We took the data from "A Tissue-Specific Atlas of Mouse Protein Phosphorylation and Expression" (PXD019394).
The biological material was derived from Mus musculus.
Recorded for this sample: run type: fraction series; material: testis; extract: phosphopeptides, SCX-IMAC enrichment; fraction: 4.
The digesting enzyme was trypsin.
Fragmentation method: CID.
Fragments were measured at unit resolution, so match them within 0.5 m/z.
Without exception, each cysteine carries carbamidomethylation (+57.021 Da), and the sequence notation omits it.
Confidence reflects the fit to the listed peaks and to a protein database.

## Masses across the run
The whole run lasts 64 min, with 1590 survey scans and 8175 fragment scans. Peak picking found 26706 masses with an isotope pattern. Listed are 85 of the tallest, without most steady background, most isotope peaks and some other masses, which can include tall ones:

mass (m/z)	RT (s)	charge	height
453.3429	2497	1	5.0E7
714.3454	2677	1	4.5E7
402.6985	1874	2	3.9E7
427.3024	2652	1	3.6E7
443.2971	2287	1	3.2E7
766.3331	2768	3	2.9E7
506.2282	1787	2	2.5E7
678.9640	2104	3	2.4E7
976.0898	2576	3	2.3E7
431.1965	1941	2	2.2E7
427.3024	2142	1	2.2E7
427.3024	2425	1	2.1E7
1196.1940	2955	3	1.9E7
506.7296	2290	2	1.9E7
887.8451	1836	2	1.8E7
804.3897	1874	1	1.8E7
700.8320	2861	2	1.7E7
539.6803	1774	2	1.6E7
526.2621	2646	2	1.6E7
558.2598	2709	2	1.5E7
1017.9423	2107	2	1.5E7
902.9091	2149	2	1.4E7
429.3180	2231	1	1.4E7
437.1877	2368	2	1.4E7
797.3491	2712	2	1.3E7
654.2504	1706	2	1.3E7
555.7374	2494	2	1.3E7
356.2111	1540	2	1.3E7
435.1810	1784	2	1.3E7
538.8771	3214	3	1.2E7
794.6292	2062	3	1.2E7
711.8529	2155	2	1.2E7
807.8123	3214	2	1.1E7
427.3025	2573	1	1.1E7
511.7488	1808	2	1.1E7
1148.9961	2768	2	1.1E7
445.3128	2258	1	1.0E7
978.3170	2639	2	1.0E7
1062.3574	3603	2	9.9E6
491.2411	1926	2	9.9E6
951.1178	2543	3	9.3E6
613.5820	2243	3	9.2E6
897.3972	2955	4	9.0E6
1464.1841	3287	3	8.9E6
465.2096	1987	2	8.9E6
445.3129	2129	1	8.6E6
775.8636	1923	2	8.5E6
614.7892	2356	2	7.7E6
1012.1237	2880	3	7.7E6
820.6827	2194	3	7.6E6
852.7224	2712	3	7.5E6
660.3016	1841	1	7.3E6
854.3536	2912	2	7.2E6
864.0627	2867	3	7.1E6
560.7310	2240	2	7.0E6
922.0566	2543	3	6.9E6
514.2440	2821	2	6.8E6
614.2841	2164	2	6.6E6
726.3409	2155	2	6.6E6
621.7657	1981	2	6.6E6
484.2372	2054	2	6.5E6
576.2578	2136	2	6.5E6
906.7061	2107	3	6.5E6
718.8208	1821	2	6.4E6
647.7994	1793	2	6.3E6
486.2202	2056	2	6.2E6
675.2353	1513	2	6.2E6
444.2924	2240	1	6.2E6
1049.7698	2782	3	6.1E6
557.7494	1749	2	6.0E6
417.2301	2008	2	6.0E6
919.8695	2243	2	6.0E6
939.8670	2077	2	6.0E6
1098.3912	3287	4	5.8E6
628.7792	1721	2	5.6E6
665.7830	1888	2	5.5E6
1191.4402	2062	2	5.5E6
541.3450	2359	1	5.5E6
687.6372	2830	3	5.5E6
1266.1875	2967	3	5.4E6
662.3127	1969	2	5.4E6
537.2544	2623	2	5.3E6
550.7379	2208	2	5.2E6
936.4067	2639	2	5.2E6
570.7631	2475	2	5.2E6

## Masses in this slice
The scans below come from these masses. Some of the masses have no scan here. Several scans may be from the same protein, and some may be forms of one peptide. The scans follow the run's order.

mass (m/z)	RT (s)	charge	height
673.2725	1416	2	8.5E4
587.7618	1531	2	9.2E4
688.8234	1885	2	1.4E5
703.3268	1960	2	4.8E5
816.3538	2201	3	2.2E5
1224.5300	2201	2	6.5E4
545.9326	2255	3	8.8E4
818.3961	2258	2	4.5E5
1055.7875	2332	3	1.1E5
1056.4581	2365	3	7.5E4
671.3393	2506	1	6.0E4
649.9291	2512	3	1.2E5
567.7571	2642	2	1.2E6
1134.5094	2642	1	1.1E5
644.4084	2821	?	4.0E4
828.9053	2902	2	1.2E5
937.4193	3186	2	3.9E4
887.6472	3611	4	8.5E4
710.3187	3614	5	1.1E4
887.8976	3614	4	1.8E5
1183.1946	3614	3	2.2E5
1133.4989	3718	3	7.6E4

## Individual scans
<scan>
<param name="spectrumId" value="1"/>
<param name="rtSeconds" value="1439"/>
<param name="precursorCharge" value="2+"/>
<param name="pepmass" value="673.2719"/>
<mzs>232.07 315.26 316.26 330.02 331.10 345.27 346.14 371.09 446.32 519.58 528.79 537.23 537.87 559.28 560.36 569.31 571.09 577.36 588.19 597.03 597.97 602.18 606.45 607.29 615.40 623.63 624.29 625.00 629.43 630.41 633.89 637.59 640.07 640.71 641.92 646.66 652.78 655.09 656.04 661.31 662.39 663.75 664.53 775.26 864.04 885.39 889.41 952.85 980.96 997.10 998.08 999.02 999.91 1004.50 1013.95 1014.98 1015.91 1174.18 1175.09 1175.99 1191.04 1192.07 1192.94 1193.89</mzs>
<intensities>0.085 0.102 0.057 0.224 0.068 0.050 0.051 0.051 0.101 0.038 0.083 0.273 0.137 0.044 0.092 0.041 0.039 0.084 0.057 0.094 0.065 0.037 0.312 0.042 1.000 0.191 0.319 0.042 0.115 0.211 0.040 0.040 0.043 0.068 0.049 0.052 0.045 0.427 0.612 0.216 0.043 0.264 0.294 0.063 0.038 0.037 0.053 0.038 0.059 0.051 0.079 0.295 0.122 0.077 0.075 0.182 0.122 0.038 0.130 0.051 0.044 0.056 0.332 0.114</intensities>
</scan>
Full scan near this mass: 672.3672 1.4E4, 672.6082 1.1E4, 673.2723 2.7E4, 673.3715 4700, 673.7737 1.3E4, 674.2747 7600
Candidate peptides:
#1 SSS(+79.97)DNNTNTLGR (prob. 0.55)
#2 S(+79.97)SSDNNTNTLGR (prob. 0.25)
#3 SS(+79.97)SDNNTNTLGR (prob. 0.20)
Same sequence; the site is what is uncertain.
From: E3 ubiquitin-protein ligase HECTD1 (Hectd1, Q69ZR2)
Ion assignments under the best match: {"y(2)+": 232.07, "y(3)+": 345.27, "y(4)+": 446.32, "y(5)+": 560.36, "y(6)+": 661.31, "y(8)+": 889.41, "y(9)+": 1004.50, "b(5)+": 571.09, "y(10)-H2O++": 577.36, "precursor-H3PO4++": 624.29, "precursor-H2O++": 664.53, "y(6)+ isotope": 662.39}

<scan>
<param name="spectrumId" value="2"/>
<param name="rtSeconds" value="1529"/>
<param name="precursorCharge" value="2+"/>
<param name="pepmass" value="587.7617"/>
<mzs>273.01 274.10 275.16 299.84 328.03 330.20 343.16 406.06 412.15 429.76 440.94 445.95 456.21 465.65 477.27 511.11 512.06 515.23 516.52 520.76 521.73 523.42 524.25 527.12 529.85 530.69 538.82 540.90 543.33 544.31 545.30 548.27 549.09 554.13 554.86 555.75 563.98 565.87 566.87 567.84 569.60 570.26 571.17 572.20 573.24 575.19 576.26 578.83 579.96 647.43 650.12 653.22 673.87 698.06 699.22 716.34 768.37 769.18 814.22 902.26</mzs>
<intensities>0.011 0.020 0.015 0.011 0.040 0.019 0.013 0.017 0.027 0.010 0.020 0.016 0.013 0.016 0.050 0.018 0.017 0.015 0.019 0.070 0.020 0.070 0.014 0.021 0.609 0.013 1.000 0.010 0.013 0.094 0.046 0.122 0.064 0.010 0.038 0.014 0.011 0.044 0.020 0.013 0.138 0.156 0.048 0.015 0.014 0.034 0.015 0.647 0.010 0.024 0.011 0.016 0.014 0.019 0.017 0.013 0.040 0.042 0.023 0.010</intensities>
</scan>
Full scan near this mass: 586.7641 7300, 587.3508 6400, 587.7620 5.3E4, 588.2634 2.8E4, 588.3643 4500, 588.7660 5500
Candidate peptides:
#1 (+42.01)-SGSSS(+79.97)VAAMKK (prob. 0.45)
#2 (+42.01)-SGSS(+79.97)SVAAMKK (prob. 0.40)
#3 (+42.01)-SGS(+79.97)SSVAAMKK (prob. 0.10)
Same sequence; the site is what is uncertain.
From: Guanine nucleotide-binding protein G(I)/G(S)/G(O) subunit gamma-5 (Gng5, Q80SZ7)
Ion assignments under the best match: {"y(4)+": 477.27, "y(5)+": 548.27, "y(6)+": 647.43, "y(7)+": 814.22, "y(10)++": 523.42, "b(3)+": 274.10, "b(8)+": 769.18, "y(7)-H3PO4+": 716.34, "precursor-H3PO4++": 538.82, "precursor-H2O++": 578.83}

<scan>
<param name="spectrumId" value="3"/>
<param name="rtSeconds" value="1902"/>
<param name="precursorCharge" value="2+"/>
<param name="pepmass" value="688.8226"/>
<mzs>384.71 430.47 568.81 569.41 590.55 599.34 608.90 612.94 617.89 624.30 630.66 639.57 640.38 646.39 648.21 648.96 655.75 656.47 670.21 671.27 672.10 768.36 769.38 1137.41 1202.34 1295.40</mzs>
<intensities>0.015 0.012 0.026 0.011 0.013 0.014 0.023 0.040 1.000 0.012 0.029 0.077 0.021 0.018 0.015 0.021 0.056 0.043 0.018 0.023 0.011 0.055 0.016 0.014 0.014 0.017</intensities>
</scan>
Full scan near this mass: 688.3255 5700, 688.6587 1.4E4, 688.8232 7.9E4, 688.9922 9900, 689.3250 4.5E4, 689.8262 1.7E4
Candidate peptides:
#1 AAPPACSS(+79.97)PVLAR (prob. 0.85)
#2 AAPPACS(+79.97)SPVLAR (prob. 0.05)
Same sequence; the site is what is uncertain.
From: Zinc finger protein 518A (Znf518a, B2RRF6)
Ion assignments under the best match: {"y(11)++": 617.89, "y(6)-H3PO4+": 624.30, "y(11)-H3PO4++": 568.81, "y(11)-H2O++": 608.90}

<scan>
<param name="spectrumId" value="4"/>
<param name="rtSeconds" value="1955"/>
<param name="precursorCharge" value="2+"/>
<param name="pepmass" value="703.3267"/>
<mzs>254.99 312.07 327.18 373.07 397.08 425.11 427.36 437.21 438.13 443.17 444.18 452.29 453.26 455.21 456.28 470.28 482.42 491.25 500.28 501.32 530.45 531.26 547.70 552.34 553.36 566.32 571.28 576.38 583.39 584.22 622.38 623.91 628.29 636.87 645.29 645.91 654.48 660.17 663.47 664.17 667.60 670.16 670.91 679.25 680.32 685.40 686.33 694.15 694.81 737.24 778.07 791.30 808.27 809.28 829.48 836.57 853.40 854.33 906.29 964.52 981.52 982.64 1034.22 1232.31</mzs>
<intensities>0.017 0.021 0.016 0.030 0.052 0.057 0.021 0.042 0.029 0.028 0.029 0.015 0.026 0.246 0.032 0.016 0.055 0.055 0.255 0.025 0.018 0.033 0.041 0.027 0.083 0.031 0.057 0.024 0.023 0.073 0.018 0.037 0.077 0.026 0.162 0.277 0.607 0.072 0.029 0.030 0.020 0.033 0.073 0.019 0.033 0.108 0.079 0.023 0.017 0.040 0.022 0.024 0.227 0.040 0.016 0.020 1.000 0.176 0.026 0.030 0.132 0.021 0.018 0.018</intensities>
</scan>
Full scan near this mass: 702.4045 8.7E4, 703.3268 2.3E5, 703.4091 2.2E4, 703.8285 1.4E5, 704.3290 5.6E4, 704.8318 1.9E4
Candidate peptides:
#1 S(+79.97)SGLQPQGAPEVR (prob. 0.50)
#2 SS(+79.97)GLQPQGAPEVR (prob. 0.50)
Same sequence; the site is what is uncertain.
From: Kinesin family member 13B (Kif13b, A0A286YCV9)
Ion assignments under the best match: {"y(4)+": 500.28, "y(5)+": 571.28, "y(6)+": 628.29, "y(8)+": 853.40, "y(8)++": 427.36, "y(9)+": 981.52, "y(9)++": 491.25, "y(11)++": 576.38, "b(2)+": 254.99, "b(3)+": 312.07, "b(4)+": 425.11, "b(9)+": 906.29, "y(9)-NH3+": 964.52, "b(4)-H3PO4+": 327.18, "b(5)-H3PO4+": 455.21, "b(6)-H3PO4+": 552.34, "b(7)-H3PO4+": 680.32, "b(8)-H3PO4+": 737.24, "b(9)-H3PO4+": 808.27, "a(4)+": 397.08, "y(5)-H2O+ or b(5)+": 553.36, "precursor-H3PO4++": 654.48, "b(5)-H3PO4+ isotope": 456.28, "y(4)+ isotope": 501.32, "b(9)-H3PO4+ isotope": 809.28, "y(8)+ isotope": 854.33, "y(9)+ isotope": 982.64}

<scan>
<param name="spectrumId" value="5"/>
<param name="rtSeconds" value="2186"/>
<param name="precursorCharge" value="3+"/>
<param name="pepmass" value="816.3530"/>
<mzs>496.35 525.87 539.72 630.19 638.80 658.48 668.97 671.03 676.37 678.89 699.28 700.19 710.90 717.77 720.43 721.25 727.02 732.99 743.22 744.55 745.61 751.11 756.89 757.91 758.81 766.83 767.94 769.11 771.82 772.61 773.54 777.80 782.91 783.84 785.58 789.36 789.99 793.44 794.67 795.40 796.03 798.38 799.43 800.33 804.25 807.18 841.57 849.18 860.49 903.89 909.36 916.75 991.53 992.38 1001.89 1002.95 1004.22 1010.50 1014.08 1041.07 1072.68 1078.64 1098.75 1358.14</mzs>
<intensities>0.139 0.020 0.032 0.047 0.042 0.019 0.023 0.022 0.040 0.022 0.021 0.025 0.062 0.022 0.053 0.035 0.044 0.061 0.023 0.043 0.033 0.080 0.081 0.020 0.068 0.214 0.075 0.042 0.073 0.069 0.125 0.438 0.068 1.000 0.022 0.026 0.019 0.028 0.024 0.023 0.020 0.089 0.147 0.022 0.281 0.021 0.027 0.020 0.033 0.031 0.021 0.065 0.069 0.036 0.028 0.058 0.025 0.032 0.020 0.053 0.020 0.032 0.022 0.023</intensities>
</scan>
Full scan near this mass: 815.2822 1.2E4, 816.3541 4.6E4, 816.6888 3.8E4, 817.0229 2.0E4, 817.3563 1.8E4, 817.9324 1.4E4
Candidate peptides:
#1 YS(+79.97)PTSPKYS(+79.97)PTSPTYSPTTPK (prob. 0.65)
#2 YSPTS(+79.97)PKYS(+79.97)PTSPTYSPTTPK (prob. 0.15)
Same sequence; the site is what is uncertain.
From: DNA-directed RNA polymerase II subunit RPB1 (Polr2a, P08775)
Ion assignments under the best match: {"y(7)+": 793.44, "y(9)+": 991.53, "y(9)++": 496.35, "y(10)+": 1078.64, "y(12)++": 638.80, "y(14)++": 804.25, "b(15)++": 909.36, "b(15)-H3PO4++": 860.49, "b(16)-H3PO4++": 903.89, "b(18)-H3PO4++": 1002.95, "precursor-H3PO4+++": 783.84, "y(9)+ isotope": 992.38}

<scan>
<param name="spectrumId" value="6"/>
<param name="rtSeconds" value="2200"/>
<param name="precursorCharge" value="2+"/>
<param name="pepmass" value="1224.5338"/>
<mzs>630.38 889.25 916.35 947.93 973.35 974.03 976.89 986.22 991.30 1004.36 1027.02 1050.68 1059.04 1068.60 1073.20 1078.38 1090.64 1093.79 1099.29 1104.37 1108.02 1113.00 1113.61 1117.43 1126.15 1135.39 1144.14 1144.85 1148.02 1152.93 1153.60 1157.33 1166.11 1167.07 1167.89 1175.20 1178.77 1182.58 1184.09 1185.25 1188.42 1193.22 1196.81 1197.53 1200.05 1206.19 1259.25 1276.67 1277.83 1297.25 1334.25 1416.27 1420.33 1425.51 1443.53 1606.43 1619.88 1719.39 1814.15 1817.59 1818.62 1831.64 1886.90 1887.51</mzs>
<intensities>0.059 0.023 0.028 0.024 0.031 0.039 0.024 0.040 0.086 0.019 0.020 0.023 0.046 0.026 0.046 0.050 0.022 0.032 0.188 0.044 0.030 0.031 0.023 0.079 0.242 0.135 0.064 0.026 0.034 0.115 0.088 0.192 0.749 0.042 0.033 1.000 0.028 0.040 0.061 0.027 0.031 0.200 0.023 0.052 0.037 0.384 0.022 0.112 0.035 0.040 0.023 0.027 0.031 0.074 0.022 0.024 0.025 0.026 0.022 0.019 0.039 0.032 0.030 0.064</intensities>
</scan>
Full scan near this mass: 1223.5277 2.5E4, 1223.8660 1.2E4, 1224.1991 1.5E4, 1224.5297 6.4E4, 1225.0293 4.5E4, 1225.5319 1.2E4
Candidate peptides:
#1 YS(+79.97)PTSPKYS(+79.97)PTSPTYSPTTPK with an M+1 precursor (prob. 0.40)
#2 YSPTS(+79.97)PKYS(+79.97)PTSPTYSPTTPK with an M+1 precursor (prob. 0.30)
Same sequence; the site is what is uncertain.
From: DNA-directed RNA polymerase II subunit RPB1 (Polr2a, P08775), if the peptide is right
Ion assignments under the best match: {"y(6)+": 630.38, "y(9)+": 991.30, "y(10)+": 1078.38, "y(12)+": 1276.67, "y(13)+": 1443.53, "y(16)++": 916.35, "y(19)++": 1059.04, "b(8)+": 1004.36, "b(15)+": 1817.59, "y(9)-H2O+": 973.35, "y(13)-H2O+": 1425.51, "b(8)-H2O+": 986.22, "b(9)-H3PO4+": 1073.20, "b(9)-H2O+": 1153.60, "b(16)-NH3+": 1887.51, "precursor-H3PO4++": 1175.20, "y(12)+ isotope": 1277.83}

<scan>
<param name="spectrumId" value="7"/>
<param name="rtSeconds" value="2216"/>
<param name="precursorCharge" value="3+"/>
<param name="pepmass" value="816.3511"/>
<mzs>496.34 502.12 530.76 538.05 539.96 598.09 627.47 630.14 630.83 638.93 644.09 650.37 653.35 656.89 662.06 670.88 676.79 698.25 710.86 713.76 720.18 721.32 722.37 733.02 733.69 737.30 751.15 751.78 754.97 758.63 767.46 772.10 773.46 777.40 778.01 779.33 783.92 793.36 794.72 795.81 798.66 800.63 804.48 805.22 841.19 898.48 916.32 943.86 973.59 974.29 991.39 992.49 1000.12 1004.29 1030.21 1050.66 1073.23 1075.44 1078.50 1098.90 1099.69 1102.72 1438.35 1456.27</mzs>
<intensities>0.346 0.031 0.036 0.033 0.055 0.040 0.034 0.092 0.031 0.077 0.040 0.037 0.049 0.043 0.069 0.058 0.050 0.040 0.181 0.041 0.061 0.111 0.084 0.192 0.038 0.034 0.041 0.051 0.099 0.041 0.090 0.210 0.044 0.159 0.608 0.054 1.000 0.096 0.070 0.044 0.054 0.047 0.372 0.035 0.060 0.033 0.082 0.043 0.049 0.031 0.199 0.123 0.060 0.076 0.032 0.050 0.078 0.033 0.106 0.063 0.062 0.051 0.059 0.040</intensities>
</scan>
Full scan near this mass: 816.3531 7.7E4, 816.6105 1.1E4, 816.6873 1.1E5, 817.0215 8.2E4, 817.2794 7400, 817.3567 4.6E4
Candidate peptides:
#1 YSPTS(+79.97)PKYS(+79.97)PTSPTYSPTTPK (prob. 0.80)
#2 YS(+79.97)PTSPKYS(+79.97)PTSPTYSPTTPK (prob. 0.10)
#3 YSPT(+79.97)SPKYS(+79.97)PTSPTYSPTTPK (prob. 0.05)
Same sequence; the site is what is uncertain.
From: DNA-directed RNA polymerase II subunit RPB1 (Polr2a, P08775)
Ion assignments under the best match: {"y(6)+": 630.14, "y(7)+": 793.36, "y(9)+": 991.39, "y(9)++": 496.34, "y(10)+": 1078.50, "y(10)++": 539.96, "y(12)++": 638.93, "y(16)++": 916.32, "y(17)++": 1000.12, "y(19)++": 1098.90, "y(19)+++": 733.02, "b(7)+": 841.19, "b(8)+": 1004.29, "b(13)++": 777.40, "y(14)-H3PO4++": 754.97, "b(5)-H2O+": 598.09, "b(9)-H3PO4+": 1073.23, "precursor-H3PO4+++": 783.92, "y(9)+ isotope": 992.49}

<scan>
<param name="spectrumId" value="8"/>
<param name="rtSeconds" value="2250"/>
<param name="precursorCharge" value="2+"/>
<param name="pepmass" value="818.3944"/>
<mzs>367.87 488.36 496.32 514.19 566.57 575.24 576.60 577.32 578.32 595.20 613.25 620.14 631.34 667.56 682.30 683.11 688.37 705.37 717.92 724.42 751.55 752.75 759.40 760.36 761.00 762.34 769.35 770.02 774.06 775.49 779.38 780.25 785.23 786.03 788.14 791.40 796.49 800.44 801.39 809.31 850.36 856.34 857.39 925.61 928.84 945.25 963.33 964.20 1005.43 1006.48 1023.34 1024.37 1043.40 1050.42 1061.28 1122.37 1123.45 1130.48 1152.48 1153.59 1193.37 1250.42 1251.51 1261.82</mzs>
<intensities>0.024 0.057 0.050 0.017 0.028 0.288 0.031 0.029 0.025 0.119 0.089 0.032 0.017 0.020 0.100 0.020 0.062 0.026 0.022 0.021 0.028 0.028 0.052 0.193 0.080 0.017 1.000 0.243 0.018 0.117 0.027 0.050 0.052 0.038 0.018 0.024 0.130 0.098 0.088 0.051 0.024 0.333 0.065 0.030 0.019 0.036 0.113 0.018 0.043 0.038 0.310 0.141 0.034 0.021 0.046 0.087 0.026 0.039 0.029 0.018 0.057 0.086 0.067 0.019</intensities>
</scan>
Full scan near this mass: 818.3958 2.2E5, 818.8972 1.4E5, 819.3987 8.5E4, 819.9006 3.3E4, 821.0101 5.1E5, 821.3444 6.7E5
Candidate peptides:
#1 AGGSLGAVS(+79.97)PALSGGQAR (prob. 0.99)
From: Ras-related protein Rab-12 (Rab12, P35283)
Ion assignments: {"y(5)+": 488.36, "y(6)+": 575.24, "y(7)+": 688.37, "y(8)+": 759.40, "y(9)+": 856.34, "y(10)+": 1023.34, "y(11)+": 1122.37, "y(12)+": 1193.37, "y(13)+": 1250.42, "b(7)+": 514.19, "b(8)+": 613.25, "b(9)+": 780.25, "b(12)+": 1061.28, "y(10)-H2O+": 1005.43, "y(13)-H3PO4+": 1152.48, "y(16)-H3PO4++": 705.37, "b(7)-H2O+": 496.32, "b(8)-H2O+": 595.20, "b(10)-H3PO4+": 779.38, "b(11)-H3PO4+": 850.36, "b(12)-H3PO4+": 963.33, "b(12)-H2O+": 1043.40, "b(13)-H3PO4+": 1050.42, "b(13)-H2O+": 1130.48, "b(9)-H3PO4+ or y(14)++": 682.30, "precursor-H3PO4++": 769.35, "precursor-H2O++": 809.31, "y(9)+ isotope": 857.39, "b(12)-H3PO4+ isotope": 964.20, "y(11)+ isotope": 1123.45, "y(13)-H3PO4+ isotope": 1153.59, "y(13)+ isotope": 1251.51}

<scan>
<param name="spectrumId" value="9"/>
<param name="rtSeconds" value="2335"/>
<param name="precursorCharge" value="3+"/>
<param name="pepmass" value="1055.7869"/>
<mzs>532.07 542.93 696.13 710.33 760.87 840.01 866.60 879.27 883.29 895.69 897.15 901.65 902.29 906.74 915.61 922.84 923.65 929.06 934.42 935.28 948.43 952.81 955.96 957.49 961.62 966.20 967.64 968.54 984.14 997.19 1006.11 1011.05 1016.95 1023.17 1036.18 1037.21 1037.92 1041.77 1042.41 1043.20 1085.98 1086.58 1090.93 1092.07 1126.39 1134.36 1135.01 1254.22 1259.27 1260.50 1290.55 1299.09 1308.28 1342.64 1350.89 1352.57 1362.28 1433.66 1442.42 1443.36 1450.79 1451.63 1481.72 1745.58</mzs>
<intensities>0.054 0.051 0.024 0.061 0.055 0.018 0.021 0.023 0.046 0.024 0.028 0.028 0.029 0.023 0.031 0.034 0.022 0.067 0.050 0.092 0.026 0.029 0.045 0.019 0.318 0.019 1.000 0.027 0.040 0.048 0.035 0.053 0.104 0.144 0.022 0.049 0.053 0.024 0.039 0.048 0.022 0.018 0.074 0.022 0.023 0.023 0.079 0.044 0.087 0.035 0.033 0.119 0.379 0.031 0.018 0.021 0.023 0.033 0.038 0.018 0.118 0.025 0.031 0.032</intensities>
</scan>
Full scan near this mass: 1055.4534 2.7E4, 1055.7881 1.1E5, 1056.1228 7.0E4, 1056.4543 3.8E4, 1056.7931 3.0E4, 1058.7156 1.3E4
Candidate peptides:
#1 YTPTSPSYSPSSPEYTPAS(+79.97)PKYSPTS(+79.97)PK with an M+1 precursor (prob. 0.30)
#2 YTPTSPSYSPSSPEYTPAS(+79.97)PKYS(+79.97)PTSPK with an M+1 precursor (prob. 0.25)
#3 YTPTSPSYSPSSPEYTPASPKYS(+79.97)PTS(+79.97)PK with an M+1 precursor (prob. 0.10)
Same sequence; the site is what is uncertain.
From: DNA-directed RNA polymerase II subunit RPB1 (Polr2a, P08775), if the peptide is right
Ion assignments under the best match: {"y(9)++": 542.93, "y(12)++": 710.33, "y(13)++": 760.87, "y(19)++": 1090.93, "y(23)++": 1308.28, "y(25)+++": 935.28, "y(26)++": 1450.79, "y(26)+++": 967.64, "b(13)+": 1352.57, "b(14)+": 1481.72, "y(23)-H2O++": 1299.09, "y(26)-H2O+++": 961.62, "y(23)-H3PO4++ or y(22)++": 1259.27, "precursor-H3PO4+++": 1023.17}

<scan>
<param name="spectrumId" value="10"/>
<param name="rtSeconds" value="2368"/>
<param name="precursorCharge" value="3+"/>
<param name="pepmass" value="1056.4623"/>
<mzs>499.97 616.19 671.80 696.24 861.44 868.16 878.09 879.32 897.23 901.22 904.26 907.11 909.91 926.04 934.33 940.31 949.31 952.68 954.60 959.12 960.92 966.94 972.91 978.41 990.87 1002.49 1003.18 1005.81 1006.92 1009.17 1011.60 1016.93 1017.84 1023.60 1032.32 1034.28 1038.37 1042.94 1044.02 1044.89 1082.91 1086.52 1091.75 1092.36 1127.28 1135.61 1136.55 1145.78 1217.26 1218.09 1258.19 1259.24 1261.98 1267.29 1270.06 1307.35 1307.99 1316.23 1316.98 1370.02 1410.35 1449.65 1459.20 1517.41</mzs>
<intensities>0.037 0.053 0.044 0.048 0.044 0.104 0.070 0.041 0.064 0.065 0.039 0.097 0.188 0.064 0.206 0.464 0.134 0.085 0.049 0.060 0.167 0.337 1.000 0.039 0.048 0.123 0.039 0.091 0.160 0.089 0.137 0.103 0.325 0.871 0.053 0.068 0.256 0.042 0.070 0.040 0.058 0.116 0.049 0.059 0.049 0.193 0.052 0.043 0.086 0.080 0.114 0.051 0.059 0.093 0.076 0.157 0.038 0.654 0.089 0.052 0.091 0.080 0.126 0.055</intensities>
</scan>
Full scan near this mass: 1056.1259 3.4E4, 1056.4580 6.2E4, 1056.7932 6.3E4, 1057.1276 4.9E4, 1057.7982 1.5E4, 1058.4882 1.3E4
Candidate peptides:
#1 YSPTSPTYSPTSPKYS(+79.97)PTSPTYS(+79.97)PTSPK with an M+1 precursor (prob. 0.35)
#2 YSPTSPTYSPTSPKYS(+79.97)PTSPTYSPTS(+79.97)PK with an M+1 precursor (prob. 0.35)
#3 YSPTSPTYSPTSPKYS(+79.97)PTS(+79.97)PTYSPTSPK with an M+1 precursor (prob. 0.05)
Same sequence; the site is what is uncertain.
From: DNA-directed RNA polymerase II subunit RPB1 (Polr2a, P08775), if the peptide is right
Ion assignments under the best match: {"y(12)++": 671.80, "y(16)++": 949.31, "y(20)++": 1135.61, "y(21)++": 1217.26, "y(23)++": 1316.23, "y(24)+++": 907.11, "y(25)++": 1410.35, "y(26)+++": 972.91, "b(8)+": 897.23, "y(19)-H3PO4++": 1042.94, "y(20)-H3PO4++": 1086.52, "y(23)-H2O++": 1307.35, "y(26)-H2O+++": 966.94, "b(17)-H2O++": 952.68, "b(19)-H3PO4++": 1006.92, "y(23)-H3PO4++ or y(22)++": 1267.29, "precursor-H3PO4+++": 1023.60}

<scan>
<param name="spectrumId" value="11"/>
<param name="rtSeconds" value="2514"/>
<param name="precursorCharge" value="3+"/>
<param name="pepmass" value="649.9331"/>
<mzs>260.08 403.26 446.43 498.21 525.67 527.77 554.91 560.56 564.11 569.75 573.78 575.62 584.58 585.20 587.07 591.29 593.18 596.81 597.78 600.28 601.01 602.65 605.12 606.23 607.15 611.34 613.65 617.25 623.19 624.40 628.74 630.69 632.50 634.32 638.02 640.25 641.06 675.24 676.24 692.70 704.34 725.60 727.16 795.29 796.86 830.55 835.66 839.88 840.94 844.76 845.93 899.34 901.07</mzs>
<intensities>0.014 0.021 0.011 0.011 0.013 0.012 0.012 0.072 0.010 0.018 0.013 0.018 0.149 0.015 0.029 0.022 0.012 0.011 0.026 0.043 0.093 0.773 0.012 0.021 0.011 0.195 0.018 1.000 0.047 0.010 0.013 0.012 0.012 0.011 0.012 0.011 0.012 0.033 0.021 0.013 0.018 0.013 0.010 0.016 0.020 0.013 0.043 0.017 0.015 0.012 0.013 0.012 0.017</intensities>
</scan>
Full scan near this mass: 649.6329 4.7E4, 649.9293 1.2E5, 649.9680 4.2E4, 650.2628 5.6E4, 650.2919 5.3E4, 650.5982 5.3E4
Candidate peptides:
#1 EQPGDEY(+79.97)SEEEESVLK (prob. 0.50)
#2 EQPGDEYS(+79.97)EEEESVLK (prob. 0.40)
Same sequence; the site is what is uncertain.
From: Serine/threonine-protein kinase Nek1 (Nek1, P51954)
Ion assignments under the best match: no ion series assigned

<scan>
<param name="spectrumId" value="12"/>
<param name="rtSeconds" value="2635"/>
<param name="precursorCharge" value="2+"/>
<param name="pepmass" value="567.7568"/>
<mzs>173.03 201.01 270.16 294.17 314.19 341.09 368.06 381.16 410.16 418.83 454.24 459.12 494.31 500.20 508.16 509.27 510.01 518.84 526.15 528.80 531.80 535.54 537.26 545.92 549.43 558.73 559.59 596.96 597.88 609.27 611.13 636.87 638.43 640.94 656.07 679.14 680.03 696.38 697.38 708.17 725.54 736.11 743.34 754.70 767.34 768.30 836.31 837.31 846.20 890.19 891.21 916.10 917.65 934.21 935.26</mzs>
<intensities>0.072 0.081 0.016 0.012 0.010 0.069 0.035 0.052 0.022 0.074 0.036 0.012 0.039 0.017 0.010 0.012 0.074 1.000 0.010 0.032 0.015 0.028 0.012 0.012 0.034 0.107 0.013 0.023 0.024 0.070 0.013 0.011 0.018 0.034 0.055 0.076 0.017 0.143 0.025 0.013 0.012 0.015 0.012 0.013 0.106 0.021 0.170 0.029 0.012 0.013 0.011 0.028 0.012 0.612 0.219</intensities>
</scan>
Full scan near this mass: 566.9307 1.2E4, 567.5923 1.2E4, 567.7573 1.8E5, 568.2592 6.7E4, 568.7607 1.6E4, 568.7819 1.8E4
Candidate peptides:
#1 SIS(+79.97)ASDLSFK (prob. 0.99)
From: Coiled-coil domain-containing protein 18 (Ccdc18, Q640L5)
Ion assignments: {"y(3)+": 381.16, "y(4)+": 494.31, "y(5)+": 609.27, "y(6)+": 696.38, "y(7)+": 767.34, "y(8)+": 934.21, "b(2)+": 201.01, "b(3)+": 368.06, "y(6)-NH3+": 679.14, "y(8)-H3PO4+": 836.31, "y(8)-H3PO4++": 418.83, "b(3)-H3PO4+": 270.16, "b(4)-H3PO4+": 341.09, "b(8)-H3PO4+": 743.34, "a(2)+": 173.03, "precursor-H3PO4++": 518.84, "precursor-H2O++": 558.73, "y(6)-NH3+ isotope": 680.03, "y(6)+ isotope": 697.38, "y(7)+ isotope": 768.30, "y(8)-H3PO4+ isotope": 837.31, "y(8)+ isotope": 935.26}

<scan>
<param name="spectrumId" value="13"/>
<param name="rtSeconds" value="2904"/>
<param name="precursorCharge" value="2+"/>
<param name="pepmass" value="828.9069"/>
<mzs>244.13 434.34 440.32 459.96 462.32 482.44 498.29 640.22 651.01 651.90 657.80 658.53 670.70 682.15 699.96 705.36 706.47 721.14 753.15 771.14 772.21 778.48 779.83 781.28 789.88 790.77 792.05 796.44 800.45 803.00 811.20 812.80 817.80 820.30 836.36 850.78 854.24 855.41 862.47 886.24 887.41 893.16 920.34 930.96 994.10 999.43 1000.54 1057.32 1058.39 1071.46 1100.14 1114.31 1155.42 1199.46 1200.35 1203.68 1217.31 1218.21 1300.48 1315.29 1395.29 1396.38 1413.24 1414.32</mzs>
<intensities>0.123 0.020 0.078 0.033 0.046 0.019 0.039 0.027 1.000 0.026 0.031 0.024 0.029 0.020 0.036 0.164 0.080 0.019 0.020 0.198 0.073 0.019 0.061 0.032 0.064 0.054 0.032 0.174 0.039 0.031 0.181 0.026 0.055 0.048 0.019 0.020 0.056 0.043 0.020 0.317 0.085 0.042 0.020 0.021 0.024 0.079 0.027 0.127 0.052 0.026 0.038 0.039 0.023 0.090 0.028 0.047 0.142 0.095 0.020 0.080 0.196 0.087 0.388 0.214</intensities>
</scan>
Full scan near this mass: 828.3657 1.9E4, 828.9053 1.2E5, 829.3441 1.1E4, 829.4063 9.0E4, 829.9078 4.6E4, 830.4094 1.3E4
Candidate peptides:
#1 (-17.03)-QSGTPGFLT(+79.97)PPAPVPK (prob. 0.99)
From: Serine/threonine-protein kinase WNK1 (Wnk1, P83741)
Ion assignments: {"y(2)+": 244.13, "y(4)+": 440.32, "y(7)+": 705.36, "y(8)+": 886.24, "y(9)+": 999.43, "y(11)+": 1203.68, "y(12)+": 1300.48, "y(12)++": 651.01, "b(8)+": 771.14, "b(12)+": 1217.31, "b(14)+": 1413.24, "b(7)-H2O+": 640.22, "b(8)-H2O+": 753.15, "b(9)-H3PO4+": 854.24, "b(12)-H2O+": 1199.46, "b(14)-H3PO4+": 1315.29, "y(7)+ isotope": 706.47, "b(8)+ isotope": 772.21, "y(8)+ isotope": 887.41, "y(9)+ isotope": 1000.54, "b(12)+ isotope": 1218.21, "b(14)+ isotope": 1414.32}

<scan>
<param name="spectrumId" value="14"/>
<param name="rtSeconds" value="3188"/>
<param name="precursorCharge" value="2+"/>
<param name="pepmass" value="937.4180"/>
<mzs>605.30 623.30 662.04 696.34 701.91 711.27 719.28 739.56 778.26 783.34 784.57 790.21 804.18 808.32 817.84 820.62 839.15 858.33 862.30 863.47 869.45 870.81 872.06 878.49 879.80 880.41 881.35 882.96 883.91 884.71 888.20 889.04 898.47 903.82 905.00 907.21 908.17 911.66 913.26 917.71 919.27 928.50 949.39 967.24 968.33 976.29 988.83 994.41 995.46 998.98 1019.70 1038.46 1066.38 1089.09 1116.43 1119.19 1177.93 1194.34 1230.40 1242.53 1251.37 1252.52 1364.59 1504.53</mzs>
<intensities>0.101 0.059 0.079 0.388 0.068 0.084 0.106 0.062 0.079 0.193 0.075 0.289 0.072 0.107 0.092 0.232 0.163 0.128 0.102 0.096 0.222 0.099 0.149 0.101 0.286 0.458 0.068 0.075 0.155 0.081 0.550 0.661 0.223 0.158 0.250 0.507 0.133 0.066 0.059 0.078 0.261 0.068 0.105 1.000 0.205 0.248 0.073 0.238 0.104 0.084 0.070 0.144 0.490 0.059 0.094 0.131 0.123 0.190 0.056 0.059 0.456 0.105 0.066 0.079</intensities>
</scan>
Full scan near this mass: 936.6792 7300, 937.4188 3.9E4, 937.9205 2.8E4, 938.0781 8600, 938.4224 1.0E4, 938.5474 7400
Candidate peptides:
#1 ASFFGIGGAVSPSPCS(+79.97)PR (prob. 0.85)
#2 ASFFGIGGAVSPS(+79.97)PCSPR (prob. 0.15)
Same sequence; the site is what is uncertain.
From: Serine/threonine-protein kinase Nek1 (Nek1, P51954)
Ion assignments under the best match: {"y(5)+": 696.34, "y(6)+": 783.34, "y(7)+": 880.41, "y(8)+": 967.24, "y(9)+": 1066.38, "y(11)+": 1194.34, "y(12)+": 1251.37, "y(13)+": 1364.59, "y(14)++": 711.27, "y(16)++": 858.33, "b(6)+": 623.30, "b(9)+": 808.32, "b(10)+": 907.21, "b(11)+": 994.41, "y(7)-H2O+": 862.30, "y(8)-H3PO4+": 869.45, "b(6)-H2O+": 605.30, "b(8)-H2O+": 719.28, "b(9)-H2O+": 790.21, "b(11)-H2O+": 976.29, "b(16)-H3PO4+": 1504.53, "precursor-H3PO4++": 888.20, "precursor-H2O++": 928.50, "y(7)+ isotope": 881.35, "b(10)+ isotope": 908.17, "b(11)+ isotope": 995.46, "y(12)+ isotope": 1252.52}

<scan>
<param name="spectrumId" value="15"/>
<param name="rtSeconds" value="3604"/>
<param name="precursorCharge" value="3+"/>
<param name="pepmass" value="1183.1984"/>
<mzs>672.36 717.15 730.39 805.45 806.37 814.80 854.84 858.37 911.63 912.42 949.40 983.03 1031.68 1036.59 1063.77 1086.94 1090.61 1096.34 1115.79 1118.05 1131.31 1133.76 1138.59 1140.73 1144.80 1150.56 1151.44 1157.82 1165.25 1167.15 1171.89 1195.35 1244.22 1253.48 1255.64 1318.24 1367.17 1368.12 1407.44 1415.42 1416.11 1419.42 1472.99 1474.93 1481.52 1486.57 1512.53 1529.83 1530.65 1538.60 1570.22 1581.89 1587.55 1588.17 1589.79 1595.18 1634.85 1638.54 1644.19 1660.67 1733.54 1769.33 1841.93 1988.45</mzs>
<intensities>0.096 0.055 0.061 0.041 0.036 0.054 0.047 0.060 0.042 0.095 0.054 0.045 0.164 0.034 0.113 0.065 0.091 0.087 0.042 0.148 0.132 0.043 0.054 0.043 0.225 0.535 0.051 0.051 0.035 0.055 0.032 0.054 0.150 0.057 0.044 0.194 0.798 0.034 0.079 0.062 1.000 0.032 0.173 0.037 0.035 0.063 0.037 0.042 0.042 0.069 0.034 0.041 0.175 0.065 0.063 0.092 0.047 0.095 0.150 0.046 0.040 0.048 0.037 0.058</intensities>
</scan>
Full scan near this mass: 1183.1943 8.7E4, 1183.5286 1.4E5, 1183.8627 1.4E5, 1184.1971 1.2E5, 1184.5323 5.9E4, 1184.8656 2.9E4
Candidate peptides:
#1 LFIDDLPDLEDAEGT(+79.97)DVS(+79.97)VEDQIKETDIPR (prob. 0.95)
From: Dynein axonemal assembly factor 1 (Dnaaf1, Q9D2H9)
Ion assignments: {"y(6)+": 730.39, "y(7)+": 858.37, "y(11)++": 672.36, "y(13)++": 805.45, "y(17)++": 1031.68, "y(18)++": 1096.34, "y(19)++": 1131.31, "y(21)++": 1253.48, "y(24)++": 1416.11, "y(25)++": 1472.99, "y(27)++": 1587.55, "y(28)++": 1644.19, "b(13)+": 1486.57, "y(27)-H3PO4++": 1538.60, "y(28)-H3PO4++": 1595.18, "y(28)-H2O+++": 1090.61, "b(28)-H3PO4++": 1589.79, "y(15)++ or y(23)+++": 912.42, "y(24)-H3PO4++ or y(23)++": 1367.17, "b(29)-H3PO4++ or b(28)++": 1638.54, "precursor-H3PO4+++": 1150.56}

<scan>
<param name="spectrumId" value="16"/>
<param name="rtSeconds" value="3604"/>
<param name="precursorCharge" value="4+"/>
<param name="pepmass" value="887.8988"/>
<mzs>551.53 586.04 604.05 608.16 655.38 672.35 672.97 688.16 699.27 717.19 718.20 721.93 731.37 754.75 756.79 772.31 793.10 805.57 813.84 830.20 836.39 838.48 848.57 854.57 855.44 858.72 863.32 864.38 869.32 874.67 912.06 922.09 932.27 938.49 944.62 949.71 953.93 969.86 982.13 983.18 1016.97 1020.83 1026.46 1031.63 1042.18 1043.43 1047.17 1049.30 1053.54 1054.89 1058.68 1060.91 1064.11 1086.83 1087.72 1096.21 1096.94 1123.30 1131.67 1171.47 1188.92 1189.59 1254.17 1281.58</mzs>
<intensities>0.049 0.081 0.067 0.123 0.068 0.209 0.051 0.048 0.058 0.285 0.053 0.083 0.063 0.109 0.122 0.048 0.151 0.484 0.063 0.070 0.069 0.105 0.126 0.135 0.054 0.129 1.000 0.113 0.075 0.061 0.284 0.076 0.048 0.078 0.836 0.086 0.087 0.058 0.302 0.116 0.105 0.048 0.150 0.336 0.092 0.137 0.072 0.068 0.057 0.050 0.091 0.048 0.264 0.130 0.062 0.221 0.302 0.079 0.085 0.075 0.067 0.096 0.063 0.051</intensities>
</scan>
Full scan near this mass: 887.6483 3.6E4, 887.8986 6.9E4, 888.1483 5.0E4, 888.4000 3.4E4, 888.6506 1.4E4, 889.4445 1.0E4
Candidate peptides:
#1 LFIDDLPDLEDAEGT(+79.97)DVS(+79.97)VEDQIKETDIPR with an M+1 precursor (prob. 0.95)
From: Dynein axonemal assembly factor 1 (Dnaaf1, Q9D2H9)
Ion assignments: {"y(7)+": 858.72, "y(11)++": 672.35, "y(12)++": 721.93, "y(13)++": 805.57, "y(17)++": 1031.63, "y(18)++": 1096.21, "y(19)++": 1131.67, "y(19)+++": 754.75, "y(20)++": 1188.92, "y(20)+++": 793.10, "y(24)+++": 944.62, "y(25)+++": 982.13, "y(28)+++": 1096.94, "b(6)+": 717.19, "b(10)+": 1171.47, "y(16)-H3PO4++": 953.93, "y(18)-H3PO4++": 1047.17, "b(15)-H3PO4++": 813.84, "precursor-H3PO4++++": 863.32, "b(6)+ isotope": 718.20}

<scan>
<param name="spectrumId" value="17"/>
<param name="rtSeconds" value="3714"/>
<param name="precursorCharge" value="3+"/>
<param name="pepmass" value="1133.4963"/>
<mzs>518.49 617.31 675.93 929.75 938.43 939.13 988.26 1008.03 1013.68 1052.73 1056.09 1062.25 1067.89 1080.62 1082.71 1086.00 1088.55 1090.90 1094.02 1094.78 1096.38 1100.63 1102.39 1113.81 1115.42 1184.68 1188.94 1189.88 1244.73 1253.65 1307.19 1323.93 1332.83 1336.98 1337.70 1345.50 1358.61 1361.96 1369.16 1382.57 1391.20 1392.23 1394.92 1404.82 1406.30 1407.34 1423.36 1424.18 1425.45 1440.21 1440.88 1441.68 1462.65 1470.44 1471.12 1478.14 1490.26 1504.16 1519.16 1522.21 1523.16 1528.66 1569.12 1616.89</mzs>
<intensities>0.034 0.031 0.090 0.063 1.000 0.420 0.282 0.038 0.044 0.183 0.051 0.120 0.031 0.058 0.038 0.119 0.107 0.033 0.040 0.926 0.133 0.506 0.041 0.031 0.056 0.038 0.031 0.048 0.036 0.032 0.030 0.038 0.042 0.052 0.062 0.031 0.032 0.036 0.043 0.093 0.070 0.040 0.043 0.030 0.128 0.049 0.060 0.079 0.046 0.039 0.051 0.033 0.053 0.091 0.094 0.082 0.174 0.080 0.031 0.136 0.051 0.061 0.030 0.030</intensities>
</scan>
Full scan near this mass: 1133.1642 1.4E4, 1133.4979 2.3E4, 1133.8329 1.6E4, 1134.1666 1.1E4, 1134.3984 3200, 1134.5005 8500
Candidate peptides:
#1 LEVTS(+79.97)DS(+79.97)EDASEVPEWLREGEYVVVGTNK with an M+1 precursor (prob. 0.75)
#2 LEVT(+79.97)SDS(+79.97)EDASEVPEWLREGEYVVVGTNK with an M+1 precursor (prob. 0.15)
Same sequence; the site is what is uncertain.
From: Kinesin family member 13B (Kif13b, A0A286YCV9)
Ion assignments under the best match: {"y(6)+": 617.31, "y(12)++": 675.93, "y(16)++": 938.43, "y(17)++": 988.26, "y(19)++": 1096.38, "y(22)++": 1253.65, "y(25)++": 1478.14, "y(26)++": 1528.66, "b(12)+": 1423.36, "b(18)++": 1102.39, "b(23)++": 1391.20, "b(25)++": 1490.26, "y(18)++ or y(27)+++": 1052.73, "precursor-H3PO4+++": 1100.63}

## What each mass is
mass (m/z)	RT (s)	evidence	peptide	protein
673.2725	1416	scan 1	SSS(+79.97)DNNTNTLGR (site uncertain)	Hectd1
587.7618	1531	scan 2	(+42.01)-SGSSS(+79.97)VAAMKK (site uncertain)	Gng5
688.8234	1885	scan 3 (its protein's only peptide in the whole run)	AAPPACSS(+79.97)PVLAR (site uncertain)	Znf518a (rests on one peptide)
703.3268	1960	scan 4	S(+79.97)SGLQPQGAPEVR (site uncertain)	Kif13b
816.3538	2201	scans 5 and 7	YSPTS(+79.97)PKYS(+79.97)PTSPTYSPTTPK (site uncertain)	Polr2a
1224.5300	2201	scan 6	YS(+79.97)PTSPKYS(+79.97)PTSPTYSPTTPK with an M+1 precursor (only a guess)	Polr2a, if the peptide is right
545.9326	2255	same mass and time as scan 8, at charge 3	AGGSLGAVS(+79.97)PALSGGQAR	Rab12
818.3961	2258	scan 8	AGGSLGAVS(+79.97)PALSGGQAR	Rab12
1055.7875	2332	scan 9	YTPTSPSYSPSSPEYTPAS(+79.97)PKYSPTS(+79.97)PK with an M+1 precursor (only a guess)	Polr2a, if the peptide is right
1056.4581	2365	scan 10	YSPTSPTYSPTSPKYS(+79.97)PTSPTYS(+79.97)PTSPK with an M+1 precursor (only a guess)	Polr2a, if the peptide is right
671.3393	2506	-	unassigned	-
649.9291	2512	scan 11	EQPGDEY(+79.97)SEEEESVLK (site uncertain)	Nek1
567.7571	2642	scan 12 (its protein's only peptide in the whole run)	SIS(+79.97)ASDLSFK	Ccdc18 (rests on one peptide)
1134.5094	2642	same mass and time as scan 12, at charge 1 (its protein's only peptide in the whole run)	SIS(+79.97)ASDLSFK	Ccdc18 (rests on one peptide)
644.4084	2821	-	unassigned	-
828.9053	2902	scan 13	(-17.03)-QSGTPGFLT(+79.97)PPAPVPK	Wnk1
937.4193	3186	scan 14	ASFFGIGGAVSPSPCS(+79.97)PR (site uncertain)	Nek1
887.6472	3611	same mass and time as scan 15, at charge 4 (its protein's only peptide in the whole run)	LFIDDLPDLEDAEGT(+79.97)DVS(+79.97)VEDQIKETDIPR	Dnaaf1 (rests on one peptide)
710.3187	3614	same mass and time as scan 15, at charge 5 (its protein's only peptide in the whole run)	LFIDDLPDLEDAEGT(+79.97)DVS(+79.97)VEDQIKETDIPR	Dnaaf1 (rests on one peptide)
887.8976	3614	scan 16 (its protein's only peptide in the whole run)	LFIDDLPDLEDAEGT(+79.97)DVS(+79.97)VEDQIKETDIPR with an M+1 precursor	Dnaaf1 (rests on one peptide)
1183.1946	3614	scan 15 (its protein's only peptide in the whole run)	LFIDDLPDLEDAEGT(+79.97)DVS(+79.97)VEDQIKETDIPR	Dnaaf1 (rests on one peptide)
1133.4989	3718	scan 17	LEVTS(+79.97)DS(+79.97)EDASEVPEWLREGEYVVVGTNK with an M+1 precursor (site uncertain)	Kif13b

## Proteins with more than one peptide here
- Scans 4 and 17: 2 peptides of Kinesin family member 13B (Kif13b, A0A286YCV9). These scans cover residues 1705-1733 and 1798-1810 of its 1847 residues.
- Scans 11 and 14: 2 peptides of Serine/threonine-protein kinase Nek1 (Nek1, P51954). These scans cover residues 422-439 and 1064-1079 of its 1203 residues.